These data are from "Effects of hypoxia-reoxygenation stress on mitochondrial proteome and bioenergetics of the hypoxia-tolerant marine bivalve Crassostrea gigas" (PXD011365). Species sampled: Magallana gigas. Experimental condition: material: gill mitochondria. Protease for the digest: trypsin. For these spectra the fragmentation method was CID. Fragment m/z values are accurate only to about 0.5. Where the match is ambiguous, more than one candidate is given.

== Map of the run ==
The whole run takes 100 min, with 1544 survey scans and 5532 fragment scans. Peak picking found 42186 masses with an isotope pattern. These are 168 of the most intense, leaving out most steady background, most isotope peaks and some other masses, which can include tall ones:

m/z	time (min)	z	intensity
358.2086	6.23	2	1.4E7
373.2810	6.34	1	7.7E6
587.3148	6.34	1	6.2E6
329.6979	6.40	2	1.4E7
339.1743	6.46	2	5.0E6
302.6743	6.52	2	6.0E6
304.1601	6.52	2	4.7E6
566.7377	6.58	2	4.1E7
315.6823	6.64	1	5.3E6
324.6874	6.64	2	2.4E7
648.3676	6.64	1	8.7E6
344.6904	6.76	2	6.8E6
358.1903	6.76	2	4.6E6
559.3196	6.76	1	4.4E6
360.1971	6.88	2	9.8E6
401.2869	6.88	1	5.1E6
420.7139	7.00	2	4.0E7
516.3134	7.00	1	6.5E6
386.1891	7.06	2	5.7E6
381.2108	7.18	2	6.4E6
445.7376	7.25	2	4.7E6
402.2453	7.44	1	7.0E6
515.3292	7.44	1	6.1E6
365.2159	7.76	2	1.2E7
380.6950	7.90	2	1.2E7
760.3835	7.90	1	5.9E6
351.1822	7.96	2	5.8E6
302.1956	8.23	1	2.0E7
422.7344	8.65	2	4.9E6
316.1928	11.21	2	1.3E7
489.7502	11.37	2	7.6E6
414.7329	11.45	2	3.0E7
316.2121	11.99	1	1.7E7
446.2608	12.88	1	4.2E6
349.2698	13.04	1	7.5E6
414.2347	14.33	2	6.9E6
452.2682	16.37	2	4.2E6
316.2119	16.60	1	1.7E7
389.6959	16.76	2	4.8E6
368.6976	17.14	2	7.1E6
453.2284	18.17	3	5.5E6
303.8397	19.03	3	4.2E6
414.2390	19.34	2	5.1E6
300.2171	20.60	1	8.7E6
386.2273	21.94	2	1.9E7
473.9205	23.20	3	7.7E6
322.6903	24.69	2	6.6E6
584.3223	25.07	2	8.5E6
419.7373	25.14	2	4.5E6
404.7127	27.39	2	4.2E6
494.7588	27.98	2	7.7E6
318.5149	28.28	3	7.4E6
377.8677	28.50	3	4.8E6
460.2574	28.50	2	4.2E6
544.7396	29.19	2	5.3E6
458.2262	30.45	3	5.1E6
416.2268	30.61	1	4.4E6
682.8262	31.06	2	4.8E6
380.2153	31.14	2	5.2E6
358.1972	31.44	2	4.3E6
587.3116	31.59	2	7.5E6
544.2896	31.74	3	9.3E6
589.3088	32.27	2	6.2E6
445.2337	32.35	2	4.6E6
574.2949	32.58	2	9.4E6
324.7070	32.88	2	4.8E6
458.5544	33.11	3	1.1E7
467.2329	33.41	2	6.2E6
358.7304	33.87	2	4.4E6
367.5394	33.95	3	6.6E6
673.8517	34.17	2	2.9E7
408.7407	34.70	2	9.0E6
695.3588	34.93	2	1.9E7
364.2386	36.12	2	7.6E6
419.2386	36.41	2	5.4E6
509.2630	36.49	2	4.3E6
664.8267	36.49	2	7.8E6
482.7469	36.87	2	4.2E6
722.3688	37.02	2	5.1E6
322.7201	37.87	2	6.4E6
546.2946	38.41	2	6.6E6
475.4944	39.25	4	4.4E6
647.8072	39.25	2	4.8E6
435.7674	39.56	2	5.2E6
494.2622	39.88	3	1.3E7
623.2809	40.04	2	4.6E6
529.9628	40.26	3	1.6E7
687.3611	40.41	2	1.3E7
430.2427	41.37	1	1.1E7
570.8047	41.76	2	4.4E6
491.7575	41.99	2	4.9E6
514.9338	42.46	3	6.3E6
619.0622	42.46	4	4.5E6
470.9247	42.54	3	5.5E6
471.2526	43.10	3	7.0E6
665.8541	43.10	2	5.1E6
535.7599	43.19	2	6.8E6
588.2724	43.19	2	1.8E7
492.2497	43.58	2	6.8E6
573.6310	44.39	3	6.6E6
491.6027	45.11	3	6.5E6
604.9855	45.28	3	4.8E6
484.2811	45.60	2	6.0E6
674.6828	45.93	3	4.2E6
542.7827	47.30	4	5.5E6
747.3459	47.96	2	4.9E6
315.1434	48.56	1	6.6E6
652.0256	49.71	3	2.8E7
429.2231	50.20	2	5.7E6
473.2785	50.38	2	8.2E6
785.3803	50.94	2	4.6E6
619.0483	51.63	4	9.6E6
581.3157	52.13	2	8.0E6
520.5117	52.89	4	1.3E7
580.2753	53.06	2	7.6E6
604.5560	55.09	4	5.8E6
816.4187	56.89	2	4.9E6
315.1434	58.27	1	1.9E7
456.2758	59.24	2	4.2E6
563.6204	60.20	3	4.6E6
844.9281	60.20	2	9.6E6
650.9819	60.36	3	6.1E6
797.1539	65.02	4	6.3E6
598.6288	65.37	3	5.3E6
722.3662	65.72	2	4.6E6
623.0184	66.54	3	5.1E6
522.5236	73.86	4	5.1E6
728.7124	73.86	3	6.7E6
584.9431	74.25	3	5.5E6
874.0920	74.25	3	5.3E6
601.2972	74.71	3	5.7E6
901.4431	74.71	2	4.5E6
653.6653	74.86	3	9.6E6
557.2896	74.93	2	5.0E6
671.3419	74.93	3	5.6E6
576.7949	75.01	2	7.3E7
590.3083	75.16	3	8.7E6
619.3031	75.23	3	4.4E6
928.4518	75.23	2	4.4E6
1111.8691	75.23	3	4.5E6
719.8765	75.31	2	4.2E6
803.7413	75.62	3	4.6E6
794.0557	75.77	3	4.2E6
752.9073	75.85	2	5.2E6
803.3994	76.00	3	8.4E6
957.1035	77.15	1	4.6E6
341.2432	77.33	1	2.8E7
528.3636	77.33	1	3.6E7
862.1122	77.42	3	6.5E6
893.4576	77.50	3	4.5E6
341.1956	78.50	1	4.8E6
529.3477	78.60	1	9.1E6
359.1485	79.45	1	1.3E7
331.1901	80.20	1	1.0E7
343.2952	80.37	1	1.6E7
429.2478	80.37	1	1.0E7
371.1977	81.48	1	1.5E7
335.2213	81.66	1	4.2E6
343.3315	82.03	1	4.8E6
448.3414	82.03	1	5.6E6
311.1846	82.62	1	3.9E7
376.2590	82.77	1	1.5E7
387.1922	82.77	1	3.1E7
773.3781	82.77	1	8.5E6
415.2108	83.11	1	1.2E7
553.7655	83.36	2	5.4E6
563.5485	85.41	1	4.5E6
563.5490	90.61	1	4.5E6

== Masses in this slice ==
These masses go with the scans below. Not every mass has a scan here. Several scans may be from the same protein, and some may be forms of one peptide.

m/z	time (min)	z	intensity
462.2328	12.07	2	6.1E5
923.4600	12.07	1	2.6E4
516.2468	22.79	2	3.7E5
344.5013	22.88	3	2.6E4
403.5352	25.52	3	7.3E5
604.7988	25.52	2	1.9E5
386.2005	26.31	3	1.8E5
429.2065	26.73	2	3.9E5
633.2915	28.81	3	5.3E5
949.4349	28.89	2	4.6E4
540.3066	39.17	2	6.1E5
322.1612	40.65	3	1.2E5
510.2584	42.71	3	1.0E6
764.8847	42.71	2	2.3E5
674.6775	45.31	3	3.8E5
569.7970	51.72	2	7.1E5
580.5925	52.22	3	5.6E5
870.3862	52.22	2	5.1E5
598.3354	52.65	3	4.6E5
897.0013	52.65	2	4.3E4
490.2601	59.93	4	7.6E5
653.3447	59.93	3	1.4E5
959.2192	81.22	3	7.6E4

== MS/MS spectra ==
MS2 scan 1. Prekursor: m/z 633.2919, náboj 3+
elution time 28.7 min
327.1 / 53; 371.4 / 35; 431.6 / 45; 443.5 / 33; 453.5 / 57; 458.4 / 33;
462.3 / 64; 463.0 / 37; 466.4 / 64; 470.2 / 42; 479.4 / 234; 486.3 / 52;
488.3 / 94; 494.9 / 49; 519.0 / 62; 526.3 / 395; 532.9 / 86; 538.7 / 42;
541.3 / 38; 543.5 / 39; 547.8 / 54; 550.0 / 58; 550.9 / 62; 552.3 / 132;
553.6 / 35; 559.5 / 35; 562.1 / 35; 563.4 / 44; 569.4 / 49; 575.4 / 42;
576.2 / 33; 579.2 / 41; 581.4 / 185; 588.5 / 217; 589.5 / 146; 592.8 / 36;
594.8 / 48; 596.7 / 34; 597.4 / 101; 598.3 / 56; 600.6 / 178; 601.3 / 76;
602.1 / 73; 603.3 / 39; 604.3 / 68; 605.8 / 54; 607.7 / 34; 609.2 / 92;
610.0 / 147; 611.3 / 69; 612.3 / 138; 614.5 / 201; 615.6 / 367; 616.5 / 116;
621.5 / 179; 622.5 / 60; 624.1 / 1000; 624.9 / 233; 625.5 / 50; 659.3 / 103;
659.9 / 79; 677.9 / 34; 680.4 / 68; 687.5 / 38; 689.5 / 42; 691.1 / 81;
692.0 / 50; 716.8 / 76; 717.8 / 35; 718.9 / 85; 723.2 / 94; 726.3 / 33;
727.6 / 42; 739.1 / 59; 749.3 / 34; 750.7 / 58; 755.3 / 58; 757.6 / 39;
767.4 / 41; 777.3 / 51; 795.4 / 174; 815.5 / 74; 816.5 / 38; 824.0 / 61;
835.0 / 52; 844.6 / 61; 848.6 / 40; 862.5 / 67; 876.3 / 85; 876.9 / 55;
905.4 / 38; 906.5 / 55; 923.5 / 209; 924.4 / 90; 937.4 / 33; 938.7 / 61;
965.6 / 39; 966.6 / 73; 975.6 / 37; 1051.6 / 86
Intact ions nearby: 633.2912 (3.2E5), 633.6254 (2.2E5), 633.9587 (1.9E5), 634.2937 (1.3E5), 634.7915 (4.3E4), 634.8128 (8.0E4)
Ions assigned: {"y4": 466.4, "y5 +D": 581.4, "y6 +V": 680.4, "y7 +D": 795.4, "y8 +Q": 923.5, "b8": 862.5, "b9 +I": 975.6, "b9^2+": 488.3, "b10^2+ +Q": 552.3, "b11^2+ +D": 610.0, "b12^2+ +V": 659.3, "b9-18^2+": 479.4, "y16^2+ or b16^2+": 876.3, "y8 M+1": 924.4}
Best hit: M(ox)VERGDASIQDVDTAM(ox)K, probability 0.99

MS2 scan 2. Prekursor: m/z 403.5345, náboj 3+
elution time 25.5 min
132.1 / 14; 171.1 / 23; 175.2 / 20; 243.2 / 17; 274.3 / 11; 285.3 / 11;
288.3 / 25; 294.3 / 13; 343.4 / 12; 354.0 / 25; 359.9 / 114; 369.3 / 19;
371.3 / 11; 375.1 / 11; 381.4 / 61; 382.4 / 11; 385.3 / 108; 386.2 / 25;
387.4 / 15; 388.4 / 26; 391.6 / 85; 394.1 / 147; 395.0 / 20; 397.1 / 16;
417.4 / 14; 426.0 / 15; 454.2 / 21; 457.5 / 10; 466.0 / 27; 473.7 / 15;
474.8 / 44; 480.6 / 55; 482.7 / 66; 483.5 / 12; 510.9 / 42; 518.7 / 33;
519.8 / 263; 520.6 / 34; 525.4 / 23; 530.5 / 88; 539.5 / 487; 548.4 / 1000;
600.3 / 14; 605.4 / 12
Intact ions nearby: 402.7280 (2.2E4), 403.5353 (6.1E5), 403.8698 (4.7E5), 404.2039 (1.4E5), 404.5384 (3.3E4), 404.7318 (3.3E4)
Ions assigned: {"y9^2+": 519.8, "y10^2+ +G": 548.4, "b2 +IG": 171.1, "b9^2+": 474.8, "b10^2+ +E": 539.5, "y9-18^2+": 510.9, "b5-18": 454.2, "b10-18^2+": 530.5, "b10^3+ or y10-18^3+": 359.9}
Best hit: IGSTLHSHDEL, probability 0.99

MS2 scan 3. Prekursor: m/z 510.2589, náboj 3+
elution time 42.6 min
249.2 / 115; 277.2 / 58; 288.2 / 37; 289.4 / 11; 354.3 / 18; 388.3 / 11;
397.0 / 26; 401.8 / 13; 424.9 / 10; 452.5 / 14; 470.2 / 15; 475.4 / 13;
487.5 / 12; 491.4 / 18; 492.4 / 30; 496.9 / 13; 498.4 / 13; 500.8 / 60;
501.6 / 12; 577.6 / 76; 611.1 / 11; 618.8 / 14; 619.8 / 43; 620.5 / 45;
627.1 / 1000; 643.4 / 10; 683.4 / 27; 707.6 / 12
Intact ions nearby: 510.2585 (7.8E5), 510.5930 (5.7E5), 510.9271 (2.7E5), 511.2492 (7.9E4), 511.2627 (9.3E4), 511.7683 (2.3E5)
Ions assigned: {"y9^2+": 577.6, "y10^2+ +V": 627.1, "y11^2+ +I": 683.4, "b2 +YI": 277.2, "a2": 249.2}
Best hit: YIVSYLEKDNER, probability 0.90

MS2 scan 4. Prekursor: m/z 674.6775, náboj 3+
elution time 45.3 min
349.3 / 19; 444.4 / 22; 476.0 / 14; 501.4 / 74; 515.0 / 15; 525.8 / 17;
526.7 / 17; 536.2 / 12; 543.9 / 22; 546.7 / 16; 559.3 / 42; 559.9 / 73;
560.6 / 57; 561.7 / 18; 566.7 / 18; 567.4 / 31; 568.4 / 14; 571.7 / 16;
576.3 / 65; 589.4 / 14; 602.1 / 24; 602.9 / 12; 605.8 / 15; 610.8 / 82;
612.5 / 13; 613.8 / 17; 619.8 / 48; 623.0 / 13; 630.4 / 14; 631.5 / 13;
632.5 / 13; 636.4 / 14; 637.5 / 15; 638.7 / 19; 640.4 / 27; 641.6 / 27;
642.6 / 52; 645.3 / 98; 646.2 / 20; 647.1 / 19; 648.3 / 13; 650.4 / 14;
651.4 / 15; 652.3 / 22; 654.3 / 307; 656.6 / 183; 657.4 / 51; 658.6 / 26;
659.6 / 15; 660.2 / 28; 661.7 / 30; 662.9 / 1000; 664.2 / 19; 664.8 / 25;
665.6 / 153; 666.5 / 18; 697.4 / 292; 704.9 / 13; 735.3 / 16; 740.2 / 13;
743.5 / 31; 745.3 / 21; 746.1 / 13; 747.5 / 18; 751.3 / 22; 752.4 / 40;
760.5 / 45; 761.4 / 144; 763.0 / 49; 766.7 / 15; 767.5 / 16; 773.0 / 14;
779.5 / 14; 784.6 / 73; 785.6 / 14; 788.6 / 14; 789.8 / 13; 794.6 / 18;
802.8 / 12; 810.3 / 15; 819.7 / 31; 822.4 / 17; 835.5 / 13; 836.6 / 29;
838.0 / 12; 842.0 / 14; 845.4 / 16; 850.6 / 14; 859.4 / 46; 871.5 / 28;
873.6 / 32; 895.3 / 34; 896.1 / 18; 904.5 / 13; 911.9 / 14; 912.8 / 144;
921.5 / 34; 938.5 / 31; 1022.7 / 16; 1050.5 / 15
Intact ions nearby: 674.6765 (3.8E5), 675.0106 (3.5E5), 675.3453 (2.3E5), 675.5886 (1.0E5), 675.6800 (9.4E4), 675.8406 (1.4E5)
Ions assigned: {"y5": 501.4, "y7 +PV": 697.4, "y8 +S": 784.6, "y9 +S": 871.5, "b8": 921.5, "b10^2+ +ET": 576.3, "b12^2+ +SS": 662.9, "b14^2+ +PV": 761.4, "b16^2+ +PV": 859.4, "b18^2+ +GT": 938.5, "b11-18^2+": 610.8, "b12-18^2+": 654.3, "y8 M+1": 785.6}
Best hit: TGSHYLYVETSSPVPVGTK, probability 0.99

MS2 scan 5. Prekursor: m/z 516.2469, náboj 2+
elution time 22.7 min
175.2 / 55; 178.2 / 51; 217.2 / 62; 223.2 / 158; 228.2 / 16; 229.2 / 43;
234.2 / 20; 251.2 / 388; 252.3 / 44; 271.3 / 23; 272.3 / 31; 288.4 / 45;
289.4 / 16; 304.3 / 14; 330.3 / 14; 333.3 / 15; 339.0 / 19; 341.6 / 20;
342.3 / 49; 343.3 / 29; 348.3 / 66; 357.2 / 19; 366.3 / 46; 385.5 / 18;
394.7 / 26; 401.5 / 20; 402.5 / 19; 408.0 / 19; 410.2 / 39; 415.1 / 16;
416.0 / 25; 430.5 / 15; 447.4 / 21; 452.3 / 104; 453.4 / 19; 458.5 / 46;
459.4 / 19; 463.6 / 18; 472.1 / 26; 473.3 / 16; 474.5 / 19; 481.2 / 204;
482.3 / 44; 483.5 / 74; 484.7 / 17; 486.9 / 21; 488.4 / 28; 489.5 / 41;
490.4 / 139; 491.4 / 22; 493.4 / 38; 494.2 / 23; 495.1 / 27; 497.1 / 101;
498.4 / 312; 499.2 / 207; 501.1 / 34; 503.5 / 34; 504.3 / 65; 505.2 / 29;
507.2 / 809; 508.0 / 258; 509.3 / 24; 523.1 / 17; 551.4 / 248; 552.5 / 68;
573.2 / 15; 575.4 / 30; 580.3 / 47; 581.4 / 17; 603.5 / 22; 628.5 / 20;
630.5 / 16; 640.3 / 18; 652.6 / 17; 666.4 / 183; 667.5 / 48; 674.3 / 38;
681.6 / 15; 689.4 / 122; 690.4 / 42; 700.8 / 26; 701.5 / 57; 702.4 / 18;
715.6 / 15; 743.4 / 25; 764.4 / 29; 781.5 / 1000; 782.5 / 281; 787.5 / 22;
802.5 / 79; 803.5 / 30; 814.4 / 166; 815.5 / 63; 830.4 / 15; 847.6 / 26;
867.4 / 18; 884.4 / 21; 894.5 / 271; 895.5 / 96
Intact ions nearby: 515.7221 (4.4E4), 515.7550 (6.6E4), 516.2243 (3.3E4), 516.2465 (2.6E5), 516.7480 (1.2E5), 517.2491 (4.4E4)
Ions assigned: {"y1 +R": 175.2, "y3 +YN": 452.3, "y4 +V": 551.4, "y5 +D": 666.4, "y6 +D": 781.5, "y7 +L": 894.5, "b2 +HL": 251.2, "b3 +D": 366.3, "b4 +D": 481.2, "b5 +V": 580.3, "b6 +Y": 743.4, "y2-18": 271.3, "y6-17": 764.4, "b3-18": 348.3, "a2": 223.2, "precursor-18^2+": 507.2, "y3 M+1": 453.4, "b4 M+1": 482.3, "y4 M+1": 552.5, "b5 M+1": 581.4, "y5 M+1": 667.5, "y6 M+1": 782.5, "y7 M+1": 895.5}
Best hit: HLDDVYNR, probability 0.99

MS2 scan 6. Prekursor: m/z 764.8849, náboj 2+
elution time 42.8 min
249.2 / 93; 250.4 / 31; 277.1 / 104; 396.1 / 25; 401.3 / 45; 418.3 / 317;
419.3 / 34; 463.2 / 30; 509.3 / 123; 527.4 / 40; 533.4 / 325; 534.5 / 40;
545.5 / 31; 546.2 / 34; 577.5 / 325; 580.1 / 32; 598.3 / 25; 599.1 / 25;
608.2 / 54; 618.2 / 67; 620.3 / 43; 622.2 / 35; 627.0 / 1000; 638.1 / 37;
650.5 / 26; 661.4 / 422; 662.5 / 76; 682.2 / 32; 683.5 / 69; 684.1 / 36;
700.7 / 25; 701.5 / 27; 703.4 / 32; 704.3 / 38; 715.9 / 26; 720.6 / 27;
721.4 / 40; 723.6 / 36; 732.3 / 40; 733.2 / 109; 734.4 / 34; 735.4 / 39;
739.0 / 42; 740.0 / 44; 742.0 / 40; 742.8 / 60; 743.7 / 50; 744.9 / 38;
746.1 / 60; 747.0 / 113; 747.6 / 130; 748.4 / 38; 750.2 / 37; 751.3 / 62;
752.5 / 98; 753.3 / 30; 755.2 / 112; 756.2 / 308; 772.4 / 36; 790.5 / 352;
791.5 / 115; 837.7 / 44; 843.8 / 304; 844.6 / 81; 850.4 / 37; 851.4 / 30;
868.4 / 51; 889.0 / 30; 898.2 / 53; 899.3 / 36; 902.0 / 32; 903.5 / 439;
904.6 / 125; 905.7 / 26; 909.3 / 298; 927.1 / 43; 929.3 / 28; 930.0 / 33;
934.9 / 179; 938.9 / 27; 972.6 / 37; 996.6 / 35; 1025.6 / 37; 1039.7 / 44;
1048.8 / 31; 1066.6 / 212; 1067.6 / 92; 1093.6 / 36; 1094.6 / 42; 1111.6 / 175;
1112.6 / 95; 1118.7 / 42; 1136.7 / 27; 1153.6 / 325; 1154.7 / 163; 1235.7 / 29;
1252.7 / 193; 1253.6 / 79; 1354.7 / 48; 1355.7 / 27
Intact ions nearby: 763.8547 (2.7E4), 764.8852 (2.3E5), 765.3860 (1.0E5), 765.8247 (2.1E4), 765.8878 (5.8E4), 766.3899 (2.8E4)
The same neutral mass as scan 3, at another charge and at about the same time. Recurring here: that scan's b2, y9^2+, y10^2+ and y11^2+.
Ions assigned: {"y3 +NER": 418.3, "y4 +D": 533.4, "y5 +K": 661.4, "y6 +E": 790.5, "y7 +L": 903.5, "y8 +Y": 1066.6, "y9 +S": 1153.6, "y9^2+": 577.5, "y10 +V": 1252.7, "y10^2+": 627.0, "y11^2+ +I": 683.5, "b2 +YI": 277.1, "b7": 868.4, "b8 +K": 996.6, "b9 +D": 1111.6, "b11 +NE": 1354.7, "y3-17": 401.3, "y6-18": 772.4, "y10-17": 1235.7, "b6-18": 721.4, "b7-18": 850.4, "b9-18": 1093.6, "b9-17": 1094.6, "a2": 249.2, "a5": 598.3, "precursor-18^2+": 756.2, "y3 M+1": 419.3, "y4 M+1": 534.5, "y5 M+1": 662.5, "y6 M+1": 791.5, "y7 M+1": 904.6, "y8 M+1": 1067.6, "b9 M+1": 1112.6, "y9 M+1": 1154.7, "y10 M+1": 1253.6, "b11 M+1": 1355.7}
Best hit: YIVSYLEKDNER, probability 0.99

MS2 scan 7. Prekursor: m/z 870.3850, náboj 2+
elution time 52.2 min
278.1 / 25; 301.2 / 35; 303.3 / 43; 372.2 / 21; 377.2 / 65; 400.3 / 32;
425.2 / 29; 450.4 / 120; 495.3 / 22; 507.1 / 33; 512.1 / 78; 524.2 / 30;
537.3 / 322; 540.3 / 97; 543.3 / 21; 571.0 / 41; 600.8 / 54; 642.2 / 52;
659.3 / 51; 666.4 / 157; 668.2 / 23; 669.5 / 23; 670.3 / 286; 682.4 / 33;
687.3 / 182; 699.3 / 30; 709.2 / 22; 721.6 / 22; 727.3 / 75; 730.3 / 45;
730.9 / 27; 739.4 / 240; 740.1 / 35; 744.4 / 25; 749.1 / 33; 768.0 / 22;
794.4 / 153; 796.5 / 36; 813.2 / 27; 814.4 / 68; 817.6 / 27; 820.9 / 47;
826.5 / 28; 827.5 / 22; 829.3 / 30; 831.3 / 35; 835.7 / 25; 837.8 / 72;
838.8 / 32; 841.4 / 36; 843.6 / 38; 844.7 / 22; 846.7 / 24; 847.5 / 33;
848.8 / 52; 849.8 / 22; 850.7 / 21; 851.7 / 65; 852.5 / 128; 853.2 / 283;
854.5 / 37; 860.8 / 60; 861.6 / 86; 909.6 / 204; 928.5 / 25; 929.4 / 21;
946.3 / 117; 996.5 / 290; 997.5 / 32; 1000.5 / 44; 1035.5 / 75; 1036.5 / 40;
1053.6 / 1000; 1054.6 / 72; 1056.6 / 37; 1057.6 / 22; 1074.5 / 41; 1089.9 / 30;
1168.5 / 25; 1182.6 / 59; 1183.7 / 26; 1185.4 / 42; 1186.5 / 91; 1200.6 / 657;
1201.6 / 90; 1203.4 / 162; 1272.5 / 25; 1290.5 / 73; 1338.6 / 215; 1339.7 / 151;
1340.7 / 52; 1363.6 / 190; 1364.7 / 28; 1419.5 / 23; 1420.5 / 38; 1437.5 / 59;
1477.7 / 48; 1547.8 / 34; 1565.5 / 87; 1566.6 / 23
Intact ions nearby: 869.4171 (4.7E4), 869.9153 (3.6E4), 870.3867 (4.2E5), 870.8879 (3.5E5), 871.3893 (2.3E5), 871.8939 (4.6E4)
Ions assigned: {"y2 +QR": 303.3, "y3 +F": 450.4, "y4 +S": 537.3, "y5 +E": 666.4, "y6 +Q": 794.4, "y7 +D": 909.6, "y8 +S": 996.5, "y9 +G": 1053.6, "y10 +F": 1200.6, "y10^2+": 600.8, "y11 +Y": 1363.6, "y12 +N": 1477.7, "y12^2+": 739.4, "y13^2+ +Y": 820.9, "b3 +VYN": 377.2, "b4 +Y": 540.3, "b5 +F": 687.3, "b6 +G": 744.4, "b8 +SD": 946.3, "b9 +Q": 1074.5, "b10 +E": 1203.4, "b11 +S": 1290.5, "y9-18": 1035.5, "y10-18": 1182.6, "b5-17": 670.3, "b6-17": 727.3, "b7-17": 814.4, "b8-18": 928.5, "b10-17": 1186.5, "b11-18": 1272.5, "b13-18": 1547.8, "a5": 659.3, "precursor-18^2+": 861.6, "y8 M+1": 997.5, "y9 M+1": 1054.6, "y10-18 M+1": 1183.7, "y10 M+1": 1201.6, "y11 M+1": 1364.7}
Best hit: VYNYFGSDQESFQR, probability 0.99

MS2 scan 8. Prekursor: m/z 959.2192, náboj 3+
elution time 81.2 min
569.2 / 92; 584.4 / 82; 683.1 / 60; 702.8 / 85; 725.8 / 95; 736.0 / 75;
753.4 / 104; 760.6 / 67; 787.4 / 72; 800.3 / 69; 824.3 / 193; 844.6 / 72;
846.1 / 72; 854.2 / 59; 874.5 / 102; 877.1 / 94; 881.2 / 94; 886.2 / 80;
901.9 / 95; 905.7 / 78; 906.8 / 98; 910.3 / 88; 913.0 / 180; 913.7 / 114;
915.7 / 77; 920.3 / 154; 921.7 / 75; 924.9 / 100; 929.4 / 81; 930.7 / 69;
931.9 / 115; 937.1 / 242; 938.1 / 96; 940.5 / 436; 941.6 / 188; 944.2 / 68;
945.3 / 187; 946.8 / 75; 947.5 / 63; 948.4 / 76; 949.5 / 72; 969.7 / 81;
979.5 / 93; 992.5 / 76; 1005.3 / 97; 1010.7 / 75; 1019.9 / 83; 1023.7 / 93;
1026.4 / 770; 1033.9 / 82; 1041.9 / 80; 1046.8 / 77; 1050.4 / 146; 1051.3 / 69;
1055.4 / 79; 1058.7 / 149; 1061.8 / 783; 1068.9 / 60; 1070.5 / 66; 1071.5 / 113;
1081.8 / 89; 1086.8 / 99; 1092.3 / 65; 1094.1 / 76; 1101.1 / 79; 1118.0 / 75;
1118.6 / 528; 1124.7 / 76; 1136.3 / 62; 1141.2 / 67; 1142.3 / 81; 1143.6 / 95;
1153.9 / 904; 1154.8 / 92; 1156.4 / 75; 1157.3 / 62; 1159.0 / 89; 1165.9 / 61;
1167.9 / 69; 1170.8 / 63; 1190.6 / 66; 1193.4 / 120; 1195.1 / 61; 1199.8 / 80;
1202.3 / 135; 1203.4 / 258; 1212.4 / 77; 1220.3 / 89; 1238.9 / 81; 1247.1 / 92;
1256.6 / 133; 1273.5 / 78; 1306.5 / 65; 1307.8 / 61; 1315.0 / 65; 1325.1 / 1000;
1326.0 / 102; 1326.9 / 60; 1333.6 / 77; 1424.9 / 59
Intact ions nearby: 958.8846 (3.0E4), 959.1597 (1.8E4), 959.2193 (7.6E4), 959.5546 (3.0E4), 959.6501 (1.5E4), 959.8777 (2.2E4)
Ions assigned: {"y12^2+": 725.8, "y15^2+ +NFL": 913.0, "y16^2+ +I": 969.7, "y17^2+ +L": 1026.4, "y19^2+ +IA": 1118.6, "y20^2+ +A": 1153.9, "y21^2+ +V": 1203.4, "y22^2+ +A": 1238.9, "y24^2+ +GD": 1325.1, "b6": 569.2, "b8 +AI": 753.4, "b9 +A": 824.3, "b11 +LI": 1050.4, "b21^2+": 1143.6, "b23^2+ +LL": 1256.6, "y8-17": 1005.3, "b20^2+ or y18^2+": 1061.8, "b11 M+1": 1051.3}
Best hit: LIGDAVAIALINFLSELVNRYLLSEK isolated at M+1, probability 0.99

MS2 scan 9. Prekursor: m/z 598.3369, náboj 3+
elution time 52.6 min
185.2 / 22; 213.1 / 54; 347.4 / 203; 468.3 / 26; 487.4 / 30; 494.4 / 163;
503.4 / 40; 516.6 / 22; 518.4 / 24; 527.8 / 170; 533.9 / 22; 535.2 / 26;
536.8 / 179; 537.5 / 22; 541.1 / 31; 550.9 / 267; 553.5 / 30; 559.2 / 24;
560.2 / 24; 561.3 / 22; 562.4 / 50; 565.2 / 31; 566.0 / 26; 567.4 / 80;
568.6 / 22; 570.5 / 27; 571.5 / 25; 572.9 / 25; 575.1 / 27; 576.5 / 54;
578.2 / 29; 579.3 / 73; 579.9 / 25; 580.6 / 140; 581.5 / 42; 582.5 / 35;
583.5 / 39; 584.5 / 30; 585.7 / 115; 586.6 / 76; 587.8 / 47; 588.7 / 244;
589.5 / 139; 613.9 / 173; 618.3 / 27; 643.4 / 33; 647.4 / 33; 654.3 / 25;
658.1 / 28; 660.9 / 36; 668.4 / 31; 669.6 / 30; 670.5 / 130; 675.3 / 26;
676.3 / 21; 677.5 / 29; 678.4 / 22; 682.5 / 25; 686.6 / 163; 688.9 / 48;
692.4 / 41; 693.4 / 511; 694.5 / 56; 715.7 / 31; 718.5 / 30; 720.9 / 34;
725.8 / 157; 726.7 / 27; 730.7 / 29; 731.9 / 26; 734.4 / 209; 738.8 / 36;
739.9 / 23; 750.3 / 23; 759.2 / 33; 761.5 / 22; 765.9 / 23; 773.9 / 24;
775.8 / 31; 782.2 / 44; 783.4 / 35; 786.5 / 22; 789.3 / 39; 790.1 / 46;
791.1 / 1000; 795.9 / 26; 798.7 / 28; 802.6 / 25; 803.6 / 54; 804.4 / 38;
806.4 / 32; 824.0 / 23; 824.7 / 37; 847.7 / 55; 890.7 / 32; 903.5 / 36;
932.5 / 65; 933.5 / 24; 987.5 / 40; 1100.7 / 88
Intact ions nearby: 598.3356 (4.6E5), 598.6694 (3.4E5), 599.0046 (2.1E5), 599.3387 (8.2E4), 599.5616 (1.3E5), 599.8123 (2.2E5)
Ions assigned: {"y4": 468.3, "y6 +PQ": 693.4, "y6^2+": 347.4, "y7 +L": 806.4, "y8 +P": 903.5, "y10^2+ +HE": 585.7, "y11^2+ +G": 613.9, "y12^2+ +L": 670.5, "y13^2+ +Q": 734.4, "y14^2+ +I": 791.1, "y14^3+": 527.8, "b2 +VL": 213.1, "b5 +IQL": 567.4, "b7 +GH": 761.5, "b8 +E": 890.7, "b9 +P": 987.5, "b9^2+": 494.4, "b10 +L": 1100.7, "b10^2+": 550.9, "a2": 185.2, "y13-18^2+ or y13-17^2+": 725.8, "b5 M+1": 568.6, "y6 M+1": 694.5}
Best hit: VLIQLGHEPLPQYSAK, probability 0.99

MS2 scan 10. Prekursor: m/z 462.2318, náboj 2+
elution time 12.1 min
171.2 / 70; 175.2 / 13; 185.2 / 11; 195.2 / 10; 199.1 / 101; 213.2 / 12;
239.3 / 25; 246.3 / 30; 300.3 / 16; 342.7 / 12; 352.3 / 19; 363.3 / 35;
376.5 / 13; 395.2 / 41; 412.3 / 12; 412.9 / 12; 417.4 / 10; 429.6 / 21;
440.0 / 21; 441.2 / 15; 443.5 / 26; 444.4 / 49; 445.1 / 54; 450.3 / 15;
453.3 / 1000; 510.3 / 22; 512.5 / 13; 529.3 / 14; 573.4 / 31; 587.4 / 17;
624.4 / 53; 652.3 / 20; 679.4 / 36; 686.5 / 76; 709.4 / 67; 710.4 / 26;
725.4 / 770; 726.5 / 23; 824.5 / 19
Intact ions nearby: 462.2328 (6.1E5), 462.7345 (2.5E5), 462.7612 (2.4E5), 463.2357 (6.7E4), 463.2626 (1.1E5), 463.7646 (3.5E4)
Ions assigned: {"y1 +R": 175.2, "y3 +GY": 395.2, "y4 +D": 510.3, "y5 +N": 624.4, "y6 +T": 725.4, "y6^2+": 363.3, "b2 +VV": 199.1, "a2": 171.2, "precursor-18^2+": 453.3, "y6 M+1": 726.5}
Best hit: VVTNDGYR, probability 0.99

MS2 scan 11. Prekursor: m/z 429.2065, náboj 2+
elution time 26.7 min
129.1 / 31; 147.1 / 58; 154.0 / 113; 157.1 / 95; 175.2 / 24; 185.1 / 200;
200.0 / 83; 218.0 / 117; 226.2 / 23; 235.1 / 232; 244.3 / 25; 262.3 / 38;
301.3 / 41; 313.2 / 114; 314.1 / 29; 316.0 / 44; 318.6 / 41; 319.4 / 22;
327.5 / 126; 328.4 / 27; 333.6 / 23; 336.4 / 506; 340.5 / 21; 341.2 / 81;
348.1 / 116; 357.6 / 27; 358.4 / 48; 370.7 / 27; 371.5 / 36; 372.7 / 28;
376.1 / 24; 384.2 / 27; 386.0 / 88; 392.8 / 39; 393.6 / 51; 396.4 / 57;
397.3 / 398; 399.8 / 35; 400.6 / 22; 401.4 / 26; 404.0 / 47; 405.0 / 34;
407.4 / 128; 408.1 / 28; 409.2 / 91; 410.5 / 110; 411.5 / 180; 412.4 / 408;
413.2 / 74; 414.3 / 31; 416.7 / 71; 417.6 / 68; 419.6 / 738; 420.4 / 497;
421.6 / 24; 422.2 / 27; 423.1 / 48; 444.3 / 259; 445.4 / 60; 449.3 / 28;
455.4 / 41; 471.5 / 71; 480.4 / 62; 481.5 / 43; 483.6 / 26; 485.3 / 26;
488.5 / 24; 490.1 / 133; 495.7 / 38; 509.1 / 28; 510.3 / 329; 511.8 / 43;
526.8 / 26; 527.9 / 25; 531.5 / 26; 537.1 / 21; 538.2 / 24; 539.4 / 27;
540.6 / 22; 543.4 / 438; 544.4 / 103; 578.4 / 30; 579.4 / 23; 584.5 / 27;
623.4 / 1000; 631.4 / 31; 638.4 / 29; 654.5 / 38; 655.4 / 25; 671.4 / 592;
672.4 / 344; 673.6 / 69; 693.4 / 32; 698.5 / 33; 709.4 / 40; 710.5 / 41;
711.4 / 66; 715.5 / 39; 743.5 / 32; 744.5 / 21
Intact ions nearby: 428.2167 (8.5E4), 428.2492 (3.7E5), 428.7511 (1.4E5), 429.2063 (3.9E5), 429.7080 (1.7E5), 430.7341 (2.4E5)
Ions assigned: {"y1 +K": 147.1, "y2 +D": 262.3, "y3 +F": 409.2, "y4 +T": 510.3, "y5 +I": 623.4, "y6^2+ +M(ox)": 386.0, "b2 +SM(ox)": 235.1, "b3 +I": 348.1, "b4 +T": 449.3, "b6 +FD": 711.4, "b5-18": 578.4}
Best hit: SM(ox)ITFDK, probability 0.90

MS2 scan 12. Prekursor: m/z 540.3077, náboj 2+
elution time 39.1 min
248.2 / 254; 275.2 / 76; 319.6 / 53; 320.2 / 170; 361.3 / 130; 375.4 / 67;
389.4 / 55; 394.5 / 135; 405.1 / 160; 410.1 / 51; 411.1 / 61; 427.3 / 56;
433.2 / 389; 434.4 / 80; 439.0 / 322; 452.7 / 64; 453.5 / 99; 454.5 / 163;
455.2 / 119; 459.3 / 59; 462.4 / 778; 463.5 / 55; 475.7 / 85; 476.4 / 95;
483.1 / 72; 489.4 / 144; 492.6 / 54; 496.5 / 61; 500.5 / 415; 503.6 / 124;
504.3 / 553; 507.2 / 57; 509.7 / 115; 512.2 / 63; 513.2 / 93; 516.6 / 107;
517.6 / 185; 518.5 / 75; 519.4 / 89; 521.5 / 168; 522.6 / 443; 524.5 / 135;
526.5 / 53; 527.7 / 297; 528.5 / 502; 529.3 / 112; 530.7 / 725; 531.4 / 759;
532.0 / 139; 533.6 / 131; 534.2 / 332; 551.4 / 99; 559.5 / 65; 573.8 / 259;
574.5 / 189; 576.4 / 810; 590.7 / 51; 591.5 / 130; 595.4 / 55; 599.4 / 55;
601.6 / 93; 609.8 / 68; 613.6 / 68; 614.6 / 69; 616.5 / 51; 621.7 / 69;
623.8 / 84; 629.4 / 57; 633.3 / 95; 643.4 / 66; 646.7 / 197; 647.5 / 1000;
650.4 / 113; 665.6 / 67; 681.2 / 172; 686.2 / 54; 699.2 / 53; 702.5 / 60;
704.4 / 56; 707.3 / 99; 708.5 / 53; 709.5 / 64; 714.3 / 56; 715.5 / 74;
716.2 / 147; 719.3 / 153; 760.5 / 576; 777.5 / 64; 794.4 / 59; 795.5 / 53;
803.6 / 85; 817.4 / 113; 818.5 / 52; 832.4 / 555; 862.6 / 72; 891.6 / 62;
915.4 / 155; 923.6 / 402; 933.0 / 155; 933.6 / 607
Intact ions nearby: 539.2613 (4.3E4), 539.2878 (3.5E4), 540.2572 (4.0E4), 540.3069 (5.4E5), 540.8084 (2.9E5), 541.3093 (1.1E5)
Ions assigned: {"y2 +TK": 248.2, "y3 +L": 361.3, "y4 +Q": 489.4, "y5 +S": 576.4, "y6 +A": 647.5, "y7 +I": 760.5, "y8 +Y": 923.6, "y8^2+": 462.4, "b3 +GVY": 320.2, "b4 +I": 433.2, "b5 +A": 504.3, "b8 +SQL": 832.4, "b9 +T": 933.6, "y6-18": 629.4, "b7-17": 702.5, "precursor-18^2+": 531.4, "b4 M+1": 434.4}
Best hit: GVYIASQLTK, probability 0.99

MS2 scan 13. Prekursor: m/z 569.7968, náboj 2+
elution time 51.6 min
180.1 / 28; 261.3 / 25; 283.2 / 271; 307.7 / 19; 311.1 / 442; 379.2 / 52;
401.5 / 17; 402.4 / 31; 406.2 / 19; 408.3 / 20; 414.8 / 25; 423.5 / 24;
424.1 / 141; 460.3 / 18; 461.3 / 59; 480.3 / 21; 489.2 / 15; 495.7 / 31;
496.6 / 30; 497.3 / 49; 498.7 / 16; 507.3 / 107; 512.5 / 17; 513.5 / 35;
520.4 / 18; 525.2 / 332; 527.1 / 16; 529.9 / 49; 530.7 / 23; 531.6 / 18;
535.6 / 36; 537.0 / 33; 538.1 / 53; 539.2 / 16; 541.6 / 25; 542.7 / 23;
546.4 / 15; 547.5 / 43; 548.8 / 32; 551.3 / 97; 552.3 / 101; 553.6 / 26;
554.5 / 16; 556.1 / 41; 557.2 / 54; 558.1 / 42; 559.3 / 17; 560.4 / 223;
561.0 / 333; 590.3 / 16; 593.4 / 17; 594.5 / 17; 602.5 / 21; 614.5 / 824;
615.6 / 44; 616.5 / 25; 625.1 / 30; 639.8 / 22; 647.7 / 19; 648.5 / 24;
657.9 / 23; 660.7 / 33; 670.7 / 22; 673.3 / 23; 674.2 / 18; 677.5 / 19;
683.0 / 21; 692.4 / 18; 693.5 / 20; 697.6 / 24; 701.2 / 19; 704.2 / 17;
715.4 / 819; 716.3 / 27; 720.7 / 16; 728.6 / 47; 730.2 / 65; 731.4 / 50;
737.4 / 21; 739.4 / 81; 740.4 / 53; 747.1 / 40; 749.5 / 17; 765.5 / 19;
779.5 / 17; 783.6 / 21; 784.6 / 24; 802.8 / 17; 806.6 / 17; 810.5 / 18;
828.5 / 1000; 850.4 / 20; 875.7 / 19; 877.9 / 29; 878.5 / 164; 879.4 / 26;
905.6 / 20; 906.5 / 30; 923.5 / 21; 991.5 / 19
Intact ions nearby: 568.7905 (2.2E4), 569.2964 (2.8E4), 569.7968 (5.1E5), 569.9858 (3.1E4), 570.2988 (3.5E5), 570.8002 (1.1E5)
Ions assigned: {"y3 +LNR": 402.4, "y5 +PD": 614.5, "y6 +T": 715.4, "y7 +I": 828.5, "b2 +FY": 311.1, "b3 +I": 424.1, "b4 +T": 525.2, "b6 +PD": 737.4, "b4-18": 507.3, "a2": 283.2, "precursor-18^2+": 561.0, "y5 M+1": 615.6, "y6 M+1": 716.3}
Best hit: FYITPDLNR, probability 0.99

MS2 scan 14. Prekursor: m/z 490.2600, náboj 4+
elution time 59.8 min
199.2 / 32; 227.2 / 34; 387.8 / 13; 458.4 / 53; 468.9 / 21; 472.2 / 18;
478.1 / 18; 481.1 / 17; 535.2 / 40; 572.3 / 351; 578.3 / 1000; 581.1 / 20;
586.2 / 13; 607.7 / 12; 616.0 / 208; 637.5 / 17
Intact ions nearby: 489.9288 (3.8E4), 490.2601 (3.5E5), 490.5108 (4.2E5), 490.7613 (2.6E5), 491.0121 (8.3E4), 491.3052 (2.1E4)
Ions assigned: {"y9^2+": 581.1, "y11^3+ +VI": 458.4, "y13^3+ +DD": 535.2, "y14^3+ +E": 578.3, "y15^3+ +L": 616.0, "b2 +LL": 227.2, "a2": 199.2}
Best hit: LLEDDVIEKEGEKWVR, probability 0.90

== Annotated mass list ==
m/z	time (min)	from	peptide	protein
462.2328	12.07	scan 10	VVTNDGYR	Sortilin-related receptor (K1QXA9)
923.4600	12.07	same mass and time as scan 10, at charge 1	VVTNDGYR	Sortilin-related receptor (K1QXA9)
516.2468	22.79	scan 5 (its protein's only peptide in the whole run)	HLDDVYNR	DZIP3-like HEPN domain-containing protein (A0A8W8JX10) (rests on one peptide)
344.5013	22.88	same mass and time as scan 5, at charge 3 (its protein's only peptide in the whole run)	HLDDVYNR	DZIP3-like HEPN domain-containing protein (A0A8W8JX10) (rests on one peptide)
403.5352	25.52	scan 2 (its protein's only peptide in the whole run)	IGSTLHSHDEL	UDP-glucose:glycoprotein glucosyltransferase 1 (A0A8W8IXA6) (rests on one peptide)
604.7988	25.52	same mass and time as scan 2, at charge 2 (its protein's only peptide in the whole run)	IGSTLHSHDEL	UDP-glucose:glycoprotein glucosyltransferase 1 (A0A8W8IXA6) (rests on one peptide)
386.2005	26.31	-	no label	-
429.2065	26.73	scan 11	SM(ox)ITFDK	Sortilin-related receptor (K1QXA9)
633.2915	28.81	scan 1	M(ox)VERGDASIQDVDTAM(ox)K	Hydroxyacyl-coenzyme A dehydrogenase, mitochondrial (K1PLM3)
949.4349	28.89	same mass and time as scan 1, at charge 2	M(ox)VERGDASIQDVDTAM(ox)K	Hydroxyacyl-coenzyme A dehydrogenase, mitochondrial (K1PLM3)
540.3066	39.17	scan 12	GVYIASQLTK	Sortilin-related receptor (K1QXA9)
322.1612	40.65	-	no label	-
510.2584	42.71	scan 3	YIVSYLEKDNER	Sortilin-related receptor (K1QXA9)
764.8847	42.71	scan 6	YIVSYLEKDNER	Sortilin-related receptor (K1QXA9)
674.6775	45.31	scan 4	TGSHYLYVETSSPVPVGTK	Metalloendopeptidase (A0A8W8NU00)
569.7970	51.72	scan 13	FYITPDLNR	Transporter (A0A8W8I280)
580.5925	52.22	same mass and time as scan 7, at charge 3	VYNYFGSDQESFQR	VWFA domain-containing protein (A0A8W8N857)
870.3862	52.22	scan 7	VYNYFGSDQESFQR	VWFA domain-containing protein (A0A8W8N857)
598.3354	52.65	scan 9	VLIQLGHEPLPQYSAK	Mitochondrial carrier-like protein 2 (A0A8W8J9K7)
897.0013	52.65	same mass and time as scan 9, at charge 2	VLIQLGHEPLPQYSAK	Mitochondrial carrier-like protein 2 (A0A8W8J9K7)
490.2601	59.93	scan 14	LLEDDVIEKEGEKWVR	General transcription factor 3C polypeptide 1 (K1R465)
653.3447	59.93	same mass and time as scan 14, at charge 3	LLEDDVIEKEGEKWVR	General transcription factor 3C polypeptide 1 (K1R465)
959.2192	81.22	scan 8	LIGDAVAIALINFLSELVNRYLLSEK isolated at M+1	Mitochondrial carrier-like protein 2 (A0A8W8J9K7)

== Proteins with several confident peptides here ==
- Scans 3, 6, 10, 11 and 12: 4 peptides of Sortilin-related receptor (CGI_10011205, K1QXA9, Magallana gigas). These scans cover residues 377-386, 397-403, 1459-1470 and 1973-1980 of its 2085 residues.
- Scans 8 and 9: 2 peptides of Mitochondrial carrier-like protein 2 (A0A8W8J9K7, Magallana gigas). These scans cover residues 24-39 and 182-207 of its 287 residues.